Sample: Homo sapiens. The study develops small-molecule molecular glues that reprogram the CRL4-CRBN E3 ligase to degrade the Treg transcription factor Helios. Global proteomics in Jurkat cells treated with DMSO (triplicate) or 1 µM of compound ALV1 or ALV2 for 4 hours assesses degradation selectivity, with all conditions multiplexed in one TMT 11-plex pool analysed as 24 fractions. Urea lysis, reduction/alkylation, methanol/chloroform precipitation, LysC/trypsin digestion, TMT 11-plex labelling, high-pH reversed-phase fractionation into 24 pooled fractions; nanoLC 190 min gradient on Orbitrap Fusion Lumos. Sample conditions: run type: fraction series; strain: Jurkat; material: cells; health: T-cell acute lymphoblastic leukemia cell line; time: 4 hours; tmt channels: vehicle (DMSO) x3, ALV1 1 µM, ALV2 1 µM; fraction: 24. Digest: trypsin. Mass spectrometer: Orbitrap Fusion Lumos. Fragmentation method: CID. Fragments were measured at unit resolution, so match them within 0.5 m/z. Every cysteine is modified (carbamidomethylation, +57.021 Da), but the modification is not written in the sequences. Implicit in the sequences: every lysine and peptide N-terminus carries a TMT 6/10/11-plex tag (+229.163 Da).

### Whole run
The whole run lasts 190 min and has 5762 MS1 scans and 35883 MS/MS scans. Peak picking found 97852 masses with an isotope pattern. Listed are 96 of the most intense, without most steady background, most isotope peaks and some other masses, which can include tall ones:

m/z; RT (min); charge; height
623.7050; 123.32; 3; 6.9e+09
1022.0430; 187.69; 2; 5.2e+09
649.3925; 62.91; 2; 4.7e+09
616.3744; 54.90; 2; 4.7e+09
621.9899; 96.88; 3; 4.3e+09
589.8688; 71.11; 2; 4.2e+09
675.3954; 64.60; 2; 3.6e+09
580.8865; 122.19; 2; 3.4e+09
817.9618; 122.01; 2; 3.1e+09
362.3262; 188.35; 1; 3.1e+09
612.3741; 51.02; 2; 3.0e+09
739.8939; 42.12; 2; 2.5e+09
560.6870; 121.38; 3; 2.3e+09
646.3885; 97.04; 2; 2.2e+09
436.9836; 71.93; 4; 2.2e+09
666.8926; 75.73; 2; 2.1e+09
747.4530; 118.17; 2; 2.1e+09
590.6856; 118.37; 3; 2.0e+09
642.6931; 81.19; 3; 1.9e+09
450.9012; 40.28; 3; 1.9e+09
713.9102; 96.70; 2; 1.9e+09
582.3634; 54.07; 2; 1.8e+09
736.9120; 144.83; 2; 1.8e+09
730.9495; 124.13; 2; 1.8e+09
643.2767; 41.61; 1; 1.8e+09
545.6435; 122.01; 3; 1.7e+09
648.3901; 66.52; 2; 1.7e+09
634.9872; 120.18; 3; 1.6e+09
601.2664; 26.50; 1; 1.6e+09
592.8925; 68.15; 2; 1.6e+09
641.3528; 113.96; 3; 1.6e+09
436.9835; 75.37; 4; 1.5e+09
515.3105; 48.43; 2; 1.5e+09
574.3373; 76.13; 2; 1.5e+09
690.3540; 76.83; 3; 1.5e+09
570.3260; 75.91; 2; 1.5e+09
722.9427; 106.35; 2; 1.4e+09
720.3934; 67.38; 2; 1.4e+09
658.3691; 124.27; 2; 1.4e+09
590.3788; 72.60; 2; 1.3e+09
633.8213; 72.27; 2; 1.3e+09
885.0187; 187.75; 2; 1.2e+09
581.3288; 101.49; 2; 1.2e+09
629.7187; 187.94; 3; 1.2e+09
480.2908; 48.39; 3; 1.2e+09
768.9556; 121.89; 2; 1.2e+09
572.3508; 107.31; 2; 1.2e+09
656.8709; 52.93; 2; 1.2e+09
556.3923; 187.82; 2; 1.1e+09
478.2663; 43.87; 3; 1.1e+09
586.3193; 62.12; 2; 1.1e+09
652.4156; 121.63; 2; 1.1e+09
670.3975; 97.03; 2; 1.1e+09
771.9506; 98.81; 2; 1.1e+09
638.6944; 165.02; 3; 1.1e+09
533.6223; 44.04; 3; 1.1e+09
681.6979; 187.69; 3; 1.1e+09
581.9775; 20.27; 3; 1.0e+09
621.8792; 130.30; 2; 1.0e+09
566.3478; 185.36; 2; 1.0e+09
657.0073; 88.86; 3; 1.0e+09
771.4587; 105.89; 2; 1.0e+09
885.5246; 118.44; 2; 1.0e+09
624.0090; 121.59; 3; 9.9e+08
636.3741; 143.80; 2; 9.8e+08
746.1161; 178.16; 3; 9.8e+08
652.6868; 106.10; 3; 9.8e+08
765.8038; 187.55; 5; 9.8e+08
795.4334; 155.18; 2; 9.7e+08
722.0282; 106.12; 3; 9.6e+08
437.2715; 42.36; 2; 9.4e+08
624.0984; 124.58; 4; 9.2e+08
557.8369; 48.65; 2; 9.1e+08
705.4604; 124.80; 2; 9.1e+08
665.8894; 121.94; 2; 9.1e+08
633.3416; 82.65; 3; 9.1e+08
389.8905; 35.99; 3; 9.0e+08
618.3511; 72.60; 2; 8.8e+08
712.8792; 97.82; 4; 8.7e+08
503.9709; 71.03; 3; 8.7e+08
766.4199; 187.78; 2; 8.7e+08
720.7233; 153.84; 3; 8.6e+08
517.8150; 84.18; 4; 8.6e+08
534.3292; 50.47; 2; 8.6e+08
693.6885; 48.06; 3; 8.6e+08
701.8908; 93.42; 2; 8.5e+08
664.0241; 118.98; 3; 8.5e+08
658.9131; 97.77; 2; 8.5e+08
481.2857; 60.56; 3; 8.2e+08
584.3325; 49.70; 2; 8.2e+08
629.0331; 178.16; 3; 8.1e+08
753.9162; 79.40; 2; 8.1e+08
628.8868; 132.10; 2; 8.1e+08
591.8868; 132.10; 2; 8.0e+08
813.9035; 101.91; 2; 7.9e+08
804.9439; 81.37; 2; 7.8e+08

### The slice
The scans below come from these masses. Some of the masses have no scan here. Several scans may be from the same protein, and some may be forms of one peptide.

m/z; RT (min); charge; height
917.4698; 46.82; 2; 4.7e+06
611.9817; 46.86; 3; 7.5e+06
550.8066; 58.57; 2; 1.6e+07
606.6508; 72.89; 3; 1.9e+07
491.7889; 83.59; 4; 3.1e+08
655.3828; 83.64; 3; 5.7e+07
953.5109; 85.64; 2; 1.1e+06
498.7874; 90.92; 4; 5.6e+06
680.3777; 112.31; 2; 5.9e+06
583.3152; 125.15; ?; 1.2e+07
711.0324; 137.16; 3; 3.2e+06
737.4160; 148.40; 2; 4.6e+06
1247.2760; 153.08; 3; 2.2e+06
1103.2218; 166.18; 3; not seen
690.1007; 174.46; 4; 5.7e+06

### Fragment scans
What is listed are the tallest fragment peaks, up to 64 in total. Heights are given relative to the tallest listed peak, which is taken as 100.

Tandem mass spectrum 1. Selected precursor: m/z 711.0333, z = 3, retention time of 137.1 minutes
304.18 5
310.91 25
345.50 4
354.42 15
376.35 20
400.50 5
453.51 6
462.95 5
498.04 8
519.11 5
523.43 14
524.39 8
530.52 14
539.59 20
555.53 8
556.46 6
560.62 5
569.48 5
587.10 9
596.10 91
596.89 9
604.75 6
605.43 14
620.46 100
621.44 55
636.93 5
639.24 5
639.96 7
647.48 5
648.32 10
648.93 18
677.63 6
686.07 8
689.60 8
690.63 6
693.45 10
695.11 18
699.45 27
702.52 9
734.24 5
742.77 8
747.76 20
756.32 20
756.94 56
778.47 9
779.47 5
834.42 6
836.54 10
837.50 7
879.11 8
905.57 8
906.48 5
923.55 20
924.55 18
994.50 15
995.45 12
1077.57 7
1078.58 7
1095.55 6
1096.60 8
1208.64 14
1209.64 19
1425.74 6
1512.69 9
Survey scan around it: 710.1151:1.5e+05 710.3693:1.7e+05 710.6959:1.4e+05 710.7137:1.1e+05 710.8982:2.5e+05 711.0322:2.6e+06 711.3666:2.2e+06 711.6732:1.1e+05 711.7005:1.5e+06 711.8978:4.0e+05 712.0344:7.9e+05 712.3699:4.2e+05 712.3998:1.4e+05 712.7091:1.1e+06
Top candidate: GISCMN(+0.98)TTLSESPFK (prob. 95%)
From: Inorganic pyrophosphatase (PPA1, Q15181)
Assignments:
* 310.91 = y3^2+
* 354.42 = y4^2+
* 376.35 = y1
* 498.04 = b7^2+
* 519.11 = y7^2+
* 523.43 = y2
* 539.59 = b8-H2O^2+
* 569.48 = y8^2+
* 596.10 = b9-H2O^2+
* 620.46 = y3
* 647.48 = b4
* 648.32 = b10^2+
* 677.63 = y10^2+
* 742.77 = y11^2+
* 756.32 = b12^2+
* 778.47 = b5
* 779.47 = b5 isotope
* 836.54 = y5
* 837.50 = y5 isotope
* 905.57 = y6-H2O
* 906.48 = y6-H2O isotope
* 923.55 = y6
* 994.50 = b7
* 995.45 = b7 isotope
* 1077.57 = b8-H2O
* 1095.55 = b8
* 1208.64 = b9

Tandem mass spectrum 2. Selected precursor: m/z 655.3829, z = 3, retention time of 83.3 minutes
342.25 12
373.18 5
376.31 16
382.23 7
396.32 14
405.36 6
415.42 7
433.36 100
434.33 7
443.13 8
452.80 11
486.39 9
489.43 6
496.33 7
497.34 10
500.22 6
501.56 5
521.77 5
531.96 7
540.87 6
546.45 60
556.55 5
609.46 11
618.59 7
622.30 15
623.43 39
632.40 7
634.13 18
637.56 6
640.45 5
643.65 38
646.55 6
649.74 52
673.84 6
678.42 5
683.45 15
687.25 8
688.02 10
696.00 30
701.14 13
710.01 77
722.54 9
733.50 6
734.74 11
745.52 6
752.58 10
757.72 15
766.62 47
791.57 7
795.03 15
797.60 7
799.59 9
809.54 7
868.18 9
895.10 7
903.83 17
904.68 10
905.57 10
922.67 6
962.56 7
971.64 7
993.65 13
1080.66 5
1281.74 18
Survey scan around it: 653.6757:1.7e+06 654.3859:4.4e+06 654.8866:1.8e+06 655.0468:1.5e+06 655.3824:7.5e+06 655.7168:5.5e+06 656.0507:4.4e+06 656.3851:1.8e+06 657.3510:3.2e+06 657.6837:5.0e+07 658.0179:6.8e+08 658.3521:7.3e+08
Top candidate: HELLSLASSNHLGK (prob. 99%)
From: Eukaryotic translation initiation factor 3 subunit H (EIF3H, O15372)
Assignments:
* 376.31 = y1
* 405.36 = b5^2+
* 415.42 = y2-H2O
* 433.36 = y2
* 434.33 = y2 isotope
* 452.80 = y11^3+ or b6-H2O^2+
* 486.39 = y7^2+
* 496.33 = b2
* 497.34 = b7^2+
* 521.77 = y8^2+
* 531.96 = b8-H2O^2+
* 540.87 = b8^2+
* 546.45 = y3
* 609.46 = b3
* 622.30 = y10^2+
* 632.40 = b10-H2O^2+
* 649.74 = precursor-H2O^3+
* 678.42 = y11^2+
* 683.45 = y4
* 701.14 = b11-H2O^2+
* 710.01 = b11^2+
* 722.54 = b4
* 757.72 = b12-H2O^2+
* 766.62 = b12^2+
* 791.57 = b5-H2O
* 795.03 = b13^2+
* 797.60 = y5
* 799.59 = y13^2+
* 809.54 = b5
* 922.67 = b6
* 971.64 = y7
* 993.65 = b7
* 1080.66 = b8
* 1281.74 = b10

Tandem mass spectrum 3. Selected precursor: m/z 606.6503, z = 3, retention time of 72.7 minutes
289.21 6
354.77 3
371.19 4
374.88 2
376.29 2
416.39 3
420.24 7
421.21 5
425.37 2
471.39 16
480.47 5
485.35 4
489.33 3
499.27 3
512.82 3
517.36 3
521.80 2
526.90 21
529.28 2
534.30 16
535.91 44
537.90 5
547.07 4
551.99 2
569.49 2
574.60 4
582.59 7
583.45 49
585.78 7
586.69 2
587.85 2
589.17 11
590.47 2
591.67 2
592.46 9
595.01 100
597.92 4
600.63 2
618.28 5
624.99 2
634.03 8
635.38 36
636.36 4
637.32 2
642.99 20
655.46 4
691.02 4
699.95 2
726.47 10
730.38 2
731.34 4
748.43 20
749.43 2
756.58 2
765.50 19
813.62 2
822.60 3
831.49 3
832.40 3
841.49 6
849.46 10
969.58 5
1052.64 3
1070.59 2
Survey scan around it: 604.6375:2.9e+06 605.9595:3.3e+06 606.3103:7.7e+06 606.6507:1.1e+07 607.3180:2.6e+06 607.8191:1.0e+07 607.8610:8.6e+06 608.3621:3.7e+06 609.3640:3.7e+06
Top candidate: IGAPSADQTLTNMNR (prob. 99%)
From: E3 ubiquitin-protein ligase UHRF2 (UHRF2, Q96PU4)
Assignments:
* 289.21 = y2
* 420.24 = y3
* 425.37 = y7^2+
* 471.39 = b3
* 485.35 = b8^2+
* 489.33 = y8^2+
* 526.90 = b9-H2O^2+
* 534.30 = y4
* 535.91 = b9^2+
* 583.45 = b10-H2O^2+
* 592.46 = b10^2+
* 618.28 = y5-NH3
* 634.03 = b11-H2O^2+
* 635.38 = y5
* 636.36 = y5 isotope
* 642.99 = b11^2+
* 655.46 = b5
* 726.47 = b6
* 730.38 = y6-H2O
* 748.43 = y6
* 749.43 = y6 isotope
* 765.50 = b13^2+
* 822.60 = b14^2+
* 831.49 = y7-H2O
* 832.40 = y7-NH3
* 841.49 = b7
* 849.46 = y7
* 969.58 = b8
* 1052.64 = b9-H2O
* 1070.59 = b9

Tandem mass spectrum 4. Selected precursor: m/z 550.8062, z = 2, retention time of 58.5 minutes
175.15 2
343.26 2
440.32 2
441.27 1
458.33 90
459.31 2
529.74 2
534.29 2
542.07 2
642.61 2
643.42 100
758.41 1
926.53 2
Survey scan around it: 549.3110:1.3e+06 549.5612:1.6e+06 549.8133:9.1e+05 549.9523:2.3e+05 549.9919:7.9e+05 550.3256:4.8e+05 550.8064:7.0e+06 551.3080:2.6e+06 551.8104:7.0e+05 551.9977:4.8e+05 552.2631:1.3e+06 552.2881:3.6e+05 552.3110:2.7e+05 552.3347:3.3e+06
Top candidate: LQGDPWR (prob. 95%)
From: Up-regulator of cell proliferation (URGCP, Q8TCY9)
Assignments:
* 175.15 = y1
* 440.32 = y3-H2O
* 458.33 = y3
* 459.31 = y3 isotope
* 643.42 = b4
* 758.41 = y6
* 926.53 = b6

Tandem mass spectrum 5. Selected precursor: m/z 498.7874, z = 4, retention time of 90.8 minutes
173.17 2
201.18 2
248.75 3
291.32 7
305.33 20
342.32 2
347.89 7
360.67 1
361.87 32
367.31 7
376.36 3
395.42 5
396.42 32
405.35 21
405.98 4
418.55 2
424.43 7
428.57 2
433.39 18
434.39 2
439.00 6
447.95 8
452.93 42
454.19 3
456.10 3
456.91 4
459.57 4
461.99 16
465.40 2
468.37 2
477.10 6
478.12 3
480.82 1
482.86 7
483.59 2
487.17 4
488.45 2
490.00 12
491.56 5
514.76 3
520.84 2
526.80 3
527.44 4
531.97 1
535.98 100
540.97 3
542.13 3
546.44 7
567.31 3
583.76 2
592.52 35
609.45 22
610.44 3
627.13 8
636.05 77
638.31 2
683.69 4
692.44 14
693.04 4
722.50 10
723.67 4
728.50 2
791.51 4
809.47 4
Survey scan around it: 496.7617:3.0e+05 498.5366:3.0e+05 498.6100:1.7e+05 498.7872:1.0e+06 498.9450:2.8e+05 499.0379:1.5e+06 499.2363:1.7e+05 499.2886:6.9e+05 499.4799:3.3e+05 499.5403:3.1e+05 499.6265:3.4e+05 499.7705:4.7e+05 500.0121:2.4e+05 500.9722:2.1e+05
Relative to scan 2, this peptide measures about 27.99 Da heavier. Recurring here: that scan's b3, b4, b5^2+, b8^2+, y1, y2 and y3. Shifted by that mass, divided by the ion's charge: that scan's y8^2+ to 535.98, y10^2+ to 636.05, y11^2+ to 692.44.
Top candidate: HELLSLASS(+27.99)NHLGK (prob. 80%) / HELLSLAS(+27.99)SNHLGK (prob. 10%) / anything else (prob. 10%)
The doubt is over which residue is modified.
From: Eukaryotic translation initiation factor 3 subunit H (EIF3H, O15372)
Assignments (best match):
* 305.33 = b3^2+
* 361.87 = b4^2+
* 367.31 = b1
* 376.36 = y1
* 405.35 = b5^2+
* 433.39 = y2
* 434.39 = y2 isotope
* 461.99 = b6^2+ or y11^3+
* 468.37 = a2
* 535.98 = y8^2+
* 540.97 = b8^2+
* 546.44 = y3
* 592.52 = y9^2+
* 609.45 = b3
* 610.44 = b3 isotope
* 636.05 = y10^2+
* 692.44 = y11^2+
* 722.50 = b4
* 723.67 = b4 isotope
* 791.51 = b5-H2O

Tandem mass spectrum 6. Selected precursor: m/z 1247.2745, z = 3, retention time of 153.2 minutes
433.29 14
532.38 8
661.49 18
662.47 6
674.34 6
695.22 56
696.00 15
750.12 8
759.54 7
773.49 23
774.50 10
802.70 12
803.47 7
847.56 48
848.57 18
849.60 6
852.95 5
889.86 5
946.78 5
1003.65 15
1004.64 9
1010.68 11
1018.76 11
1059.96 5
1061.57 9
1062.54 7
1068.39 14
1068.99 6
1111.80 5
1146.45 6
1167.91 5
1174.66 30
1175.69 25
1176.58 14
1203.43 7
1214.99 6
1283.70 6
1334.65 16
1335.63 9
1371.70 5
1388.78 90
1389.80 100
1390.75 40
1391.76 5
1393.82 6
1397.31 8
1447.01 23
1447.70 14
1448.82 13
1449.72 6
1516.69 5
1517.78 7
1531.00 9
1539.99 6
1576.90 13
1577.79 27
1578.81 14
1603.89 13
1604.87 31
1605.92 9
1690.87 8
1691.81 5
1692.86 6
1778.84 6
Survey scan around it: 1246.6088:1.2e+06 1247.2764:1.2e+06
Top candidate: VSEEVCQLCLEN(+0.98)SEEVSQPCQGVSVEVGK as its M+1 isotope (prob. 60%) / VSEEVCQLCLENSEEVSQPCQ(+0.98)GVSVEVGK as its M+1 isotope (prob. 15%) / VSEEVCQLCLENSEEVSQ(+0.98)PCQGVSVEVGK as its M+1 isotope (prob. 5%) / anything else (prob. 20%)
From: Inositol hexakisphosphate and diphosphoinositol-pentakisphosphate kinase 1 (PPIP5K1, Q6PFW1)
Assignments (best match):
* 433.29 = y2
* 532.38 = y3
* 661.49 = y4
* 662.47 = y4 isotope
* 674.34 = b4
* 695.22 = y11^2+
* 773.49 = b5
* 774.50 = b5 isotope
* 802.70 = y13^2+
* 847.56 = y6
* 848.57 = y6 isotope
* 1003.65 = y8
* 1004.64 = y8 isotope
* 1018.76 = b15^2+
* 1061.57 = b7
* 1062.54 = b7 isotope
* 1068.39 = b16^2+
* 1146.45 = y19^2+
* 1174.66 = b8
* 1175.69 = b8 isotope
* 1203.43 = y20^2+
* 1334.65 = b9
* 1335.63 = b9 isotope
* 1371.70 = y11-NH3
* 1388.78 = y11
* 1397.31 = b22^2+
* 1447.01 = b23^2+
* 1447.70 = b10
* 1448.82 = b10 isotope
* 1531.00 = b25-H2O^2+
* 1539.99 = b25^2+
* 1576.90 = b11
* 1603.89 = y13
* 1778.84 = b13

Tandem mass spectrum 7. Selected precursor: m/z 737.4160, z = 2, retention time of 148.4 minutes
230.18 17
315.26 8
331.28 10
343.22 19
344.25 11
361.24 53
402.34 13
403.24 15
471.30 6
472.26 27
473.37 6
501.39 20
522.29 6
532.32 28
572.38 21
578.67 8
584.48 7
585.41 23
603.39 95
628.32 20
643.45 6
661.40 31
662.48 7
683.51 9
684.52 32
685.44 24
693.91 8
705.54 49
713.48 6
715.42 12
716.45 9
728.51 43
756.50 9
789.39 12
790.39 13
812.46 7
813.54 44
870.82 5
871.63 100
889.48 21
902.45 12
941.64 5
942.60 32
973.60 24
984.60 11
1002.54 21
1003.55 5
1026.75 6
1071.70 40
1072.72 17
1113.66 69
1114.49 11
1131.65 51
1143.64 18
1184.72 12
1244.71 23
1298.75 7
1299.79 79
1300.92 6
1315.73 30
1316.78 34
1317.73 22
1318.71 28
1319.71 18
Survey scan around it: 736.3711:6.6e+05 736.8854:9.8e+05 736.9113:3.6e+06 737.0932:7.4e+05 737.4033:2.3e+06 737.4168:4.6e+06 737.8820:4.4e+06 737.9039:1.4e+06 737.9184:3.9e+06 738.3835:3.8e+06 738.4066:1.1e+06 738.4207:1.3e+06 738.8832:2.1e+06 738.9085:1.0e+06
Top candidate: TAVAIADLEWR (prob. 99%)
From: Up-regulator of cell proliferation (URGCP, Q8TCY9)
Assignments:
* 331.28 = b1
* 343.22 = y2-H2O
* 361.24 = y2
* 402.34 = b2
* 472.26 = y3-H2O
* 501.39 = b3
* 572.38 = b4
* 585.41 = y4-H2O
* 603.39 = y4
* 728.51 = precursor-H2O^2+
* 756.50 = b6
* 789.39 = y6
* 871.63 = b7
* 902.45 = y7
* 973.60 = y8
* 984.60 = b8
* 1113.66 = b9
* 1114.49 = b9 isotope
* 1143.64 = y10
* 1299.79 = b10
* 1300.92 = b10 isotope

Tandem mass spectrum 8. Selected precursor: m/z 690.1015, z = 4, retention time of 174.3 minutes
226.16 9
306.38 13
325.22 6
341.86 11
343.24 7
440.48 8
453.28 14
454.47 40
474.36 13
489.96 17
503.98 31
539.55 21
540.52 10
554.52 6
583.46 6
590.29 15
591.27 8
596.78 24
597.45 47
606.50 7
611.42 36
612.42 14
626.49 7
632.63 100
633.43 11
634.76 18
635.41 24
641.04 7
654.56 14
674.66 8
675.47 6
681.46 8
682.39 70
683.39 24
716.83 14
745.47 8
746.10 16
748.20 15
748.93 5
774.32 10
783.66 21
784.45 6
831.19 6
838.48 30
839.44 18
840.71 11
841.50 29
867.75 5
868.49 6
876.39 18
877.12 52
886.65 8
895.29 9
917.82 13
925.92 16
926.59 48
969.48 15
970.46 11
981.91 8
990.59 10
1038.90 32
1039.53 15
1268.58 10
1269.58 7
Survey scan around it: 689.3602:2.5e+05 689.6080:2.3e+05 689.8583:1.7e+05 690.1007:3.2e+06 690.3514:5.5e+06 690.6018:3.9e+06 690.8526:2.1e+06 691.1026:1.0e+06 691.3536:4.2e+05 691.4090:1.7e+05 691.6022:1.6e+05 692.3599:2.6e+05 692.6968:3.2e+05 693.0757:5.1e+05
Top candidate: LMHAPQVADAILGNQMFTHYDR (prob. 99%)
From: Clathrin heavy chain 1 (CLTC, Q00610)
Assignments:
* 306.38 = b3^2+
* 341.86 = b4^2+
* 343.24 = b1
* 453.28 = y3
* 454.47 = b6^2+
* 474.36 = b2
* 503.98 = b7^2+
* 539.55 = b8^2+
* 583.46 = a3
* 590.29 = y4
* 596.78 = b9^2+
* 606.50 = y9^2+
* 611.42 = b3
* 612.42 = b3 isotope
* 632.63 = b10^2+
* 682.39 = b4
* 683.39 = b4 isotope
* 745.47 = b12^2+
* 748.20 = y12^2+
* 774.32 = b13^2+ or y13-H2O^2+
* 783.66 = y13^2+
* 831.19 = b14^2+
* 838.48 = y6
* 839.44 = y6 isotope
* 876.39 = y15^2+
* 895.29 = b15^2+
* 925.92 = y16^2+
* 969.48 = y7
* 970.46 = y7 isotope
* 1038.90 = y18^2+
* 1268.58 = y10
* 1269.58 = y10 isotope

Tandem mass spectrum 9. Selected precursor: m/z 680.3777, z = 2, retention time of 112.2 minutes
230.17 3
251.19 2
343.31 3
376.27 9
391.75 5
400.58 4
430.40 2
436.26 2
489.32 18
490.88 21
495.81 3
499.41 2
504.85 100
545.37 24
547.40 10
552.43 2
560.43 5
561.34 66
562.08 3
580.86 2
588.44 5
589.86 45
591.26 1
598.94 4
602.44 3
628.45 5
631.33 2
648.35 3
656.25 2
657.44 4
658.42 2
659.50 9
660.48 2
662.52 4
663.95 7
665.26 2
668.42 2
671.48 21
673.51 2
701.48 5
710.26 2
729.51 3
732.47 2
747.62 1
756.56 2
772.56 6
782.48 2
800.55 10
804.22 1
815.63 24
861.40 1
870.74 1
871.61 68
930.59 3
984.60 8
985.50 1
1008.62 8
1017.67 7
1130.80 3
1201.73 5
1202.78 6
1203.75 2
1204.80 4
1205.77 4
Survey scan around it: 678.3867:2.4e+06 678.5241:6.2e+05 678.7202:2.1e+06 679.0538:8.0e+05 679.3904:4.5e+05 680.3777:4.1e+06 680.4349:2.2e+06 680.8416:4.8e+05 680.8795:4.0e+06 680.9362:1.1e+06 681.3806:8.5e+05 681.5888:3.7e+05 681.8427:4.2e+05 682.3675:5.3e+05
Top candidate: GLVETAAHLGY (prob. 98%)
From: Ribonuclease P protein subunit p30 (RPP30, P78346)
Assignments:
* 489.32 = y4
* 499.41 = b3
* 504.85 = b8^2+
* 560.43 = y5
* 561.34 = b9^2+
* 589.86 = b10^2+
* 628.45 = b4
* 671.48 = precursor-H2O^2+
* 701.48 = a5
* 729.51 = b5
* 732.47 = y7
* 772.56 = a6
* 782.48 = b6-H2O
* 800.55 = b6
* 871.61 = b7
* 1008.62 = b8

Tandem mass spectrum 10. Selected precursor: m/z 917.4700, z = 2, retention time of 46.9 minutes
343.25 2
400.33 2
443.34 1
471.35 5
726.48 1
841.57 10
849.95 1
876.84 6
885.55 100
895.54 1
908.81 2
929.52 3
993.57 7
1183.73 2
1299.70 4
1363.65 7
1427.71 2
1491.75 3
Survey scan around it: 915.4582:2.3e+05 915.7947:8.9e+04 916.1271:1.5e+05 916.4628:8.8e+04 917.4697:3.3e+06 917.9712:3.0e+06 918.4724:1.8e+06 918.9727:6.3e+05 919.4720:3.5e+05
Compared with scan 3, the neutral mass is about 16.00 Da heavier. The peaks in common include scan 3's b3, b6 and b7.
Top candidate: IGAPSADQTLTNM(+15.99)NR (prob. 90%)
From: E3 ubiquitin-protein ligase UHRF2 (UHRF2, Q96PU4)
Assignments:
* 343.25 = b1
* 400.33 = b2
* 443.34 = a3
* 471.35 = b3
* 726.48 = b6
* 841.57 = b7
* 993.57 = y8
* 1183.73 = b10
* 1363.65 = y12
* 1491.75 = y14

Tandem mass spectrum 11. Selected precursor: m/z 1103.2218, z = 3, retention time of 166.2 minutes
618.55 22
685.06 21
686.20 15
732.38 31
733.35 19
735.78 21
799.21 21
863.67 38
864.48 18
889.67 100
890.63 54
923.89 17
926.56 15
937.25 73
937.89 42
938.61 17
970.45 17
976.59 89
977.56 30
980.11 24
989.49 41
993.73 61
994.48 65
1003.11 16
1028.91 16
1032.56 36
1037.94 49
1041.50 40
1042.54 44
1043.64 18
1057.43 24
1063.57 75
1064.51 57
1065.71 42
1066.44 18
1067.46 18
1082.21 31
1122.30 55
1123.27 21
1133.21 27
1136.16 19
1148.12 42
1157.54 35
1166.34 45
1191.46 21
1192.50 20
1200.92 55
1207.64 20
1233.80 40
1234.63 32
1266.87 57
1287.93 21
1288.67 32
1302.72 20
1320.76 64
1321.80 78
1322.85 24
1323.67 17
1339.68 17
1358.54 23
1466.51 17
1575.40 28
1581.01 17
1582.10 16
Top candidate: MQQN(+0.98)GHDPSSGVQEFISGISSPSLSEK as its M+2 isotope (prob. 80%) / MQQ(+0.98)NGHDPSSGVQEFISGISSPSLSEK as its M+2 isotope (prob. 5%) / MQ(+0.98)QNGHDPSSGVQEFISGISSPSLSEK as its M+2 isotope (prob. 5%)
From: Up-regulator of cell proliferation (URGCP, Q8TCY9)
Assignments (best match):
* 732.38 = b4
* 733.35 = b4 isotope
* 799.21 = b13^2+
* 863.67 = b14^2+
* 889.67 = y6
* 890.63 = y6 isotope
* 926.56 = b6
* 937.25 = b15^2+
* 976.59 = y7
* 977.56 = y7 isotope
* 993.73 = b16^2+
* 1041.50 = b7
* 1063.57 = y8
* 1064.51 = y8 isotope
* 1122.30 = b19^2+
* 1133.21 = y20^2+
* 1207.64 = b9-H2O
* 1233.80 = y10
* 1234.63 = y10 isotope
* 1287.93 = y23^2+
* 1302.72 = y11-H2O
* 1320.76 = y11
* 1581.01 = y13
* 1582.10 = y13 isotope

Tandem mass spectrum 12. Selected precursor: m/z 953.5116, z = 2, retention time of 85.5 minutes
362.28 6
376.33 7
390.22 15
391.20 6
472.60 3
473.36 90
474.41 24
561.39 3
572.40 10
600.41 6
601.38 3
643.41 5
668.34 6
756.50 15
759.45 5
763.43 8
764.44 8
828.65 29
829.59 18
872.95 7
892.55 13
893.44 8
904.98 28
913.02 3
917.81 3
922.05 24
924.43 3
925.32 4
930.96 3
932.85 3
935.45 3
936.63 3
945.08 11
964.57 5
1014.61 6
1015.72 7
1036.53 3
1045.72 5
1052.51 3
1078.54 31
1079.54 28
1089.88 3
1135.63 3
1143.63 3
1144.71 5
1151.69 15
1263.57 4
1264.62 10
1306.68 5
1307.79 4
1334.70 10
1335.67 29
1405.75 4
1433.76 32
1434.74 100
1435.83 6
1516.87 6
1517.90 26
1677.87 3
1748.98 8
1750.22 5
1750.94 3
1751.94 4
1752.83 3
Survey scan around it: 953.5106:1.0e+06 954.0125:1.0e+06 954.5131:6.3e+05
Top candidate: CPLYEAN(+0.98)GQAVPK (prob. 65%) / anything else (prob. 35%)
From: Lysine-specific histone demethylase 1A (KDM1A, O60341), if the peptide is right
Assignments:
* 362.28 = a1
* 376.33 = y1
* 390.22 = b1
* 473.36 = y2
* 474.41 = y2 isotope
* 572.40 = y3 or a3
* 600.41 = b3
* 643.41 = y4
* 763.43 = b4
* 828.65 = y6
* 829.59 = y6 isotope
* 892.55 = b5
* 893.44 = b5 isotope
* 935.45 = a6
* 1014.61 = y8
* 1078.54 = b7
* 1135.63 = b8
* 1143.63 = y9
* 1263.57 = b9
* 1334.70 = b10
* 1405.75 = a11
* 1433.76 = b11
* 1516.87 = y12

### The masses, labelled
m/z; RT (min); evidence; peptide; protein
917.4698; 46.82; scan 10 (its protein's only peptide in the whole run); IGAPSADQTLTNM(+15.99)NR; UHRF2 (rests on one peptide)
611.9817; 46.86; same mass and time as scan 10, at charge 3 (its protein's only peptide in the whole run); IGAPSADQTLTNM(+15.99)NR; UHRF2 (rests on one peptide)
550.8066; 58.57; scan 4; LQGDPWR; URGCP
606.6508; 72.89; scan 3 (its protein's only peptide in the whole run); IGAPSADQTLTNMNR; UHRF2 (rests on one peptide)
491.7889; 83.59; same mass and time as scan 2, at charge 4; HELLSLASSNHLGK; EIF3H
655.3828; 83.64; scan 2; HELLSLASSNHLGK; EIF3H
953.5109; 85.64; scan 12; CPLYEAN(+0.98)GQAVPK (uncertain); KDM1A, if the peptide is right
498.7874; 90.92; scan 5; HELLSLASS(+27.99)NHLGK (site uncertain); EIF3H
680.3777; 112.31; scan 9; GLVETAAHLGY; RPP30
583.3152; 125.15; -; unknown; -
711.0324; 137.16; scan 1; GISCMN(+0.98)TTLSESPFK; PPA1
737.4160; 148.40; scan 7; TAVAIADLEWR; URGCP
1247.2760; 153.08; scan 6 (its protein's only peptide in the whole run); VSEEVCQLCLEN(+0.98)SEEVSQPCQGVSVEVGK as its M+1 isotope (uncertain); PPIP5K1 (rests on one peptide)
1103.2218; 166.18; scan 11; MQQN(+0.98)GHDPSSGVQEFISGISSPSLSEK as its M+2 isotope (uncertain); URGCP
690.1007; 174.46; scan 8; LMHAPQVADAILGNQMFTHYDR; CLTC

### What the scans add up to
- Scans 4, 7 and 11: 3 peptides of Up-regulator of cell proliferation (URGCP, Q8TCY9). These scans cover residues 32-42, 496-502 and 537-563 of its 931 residues.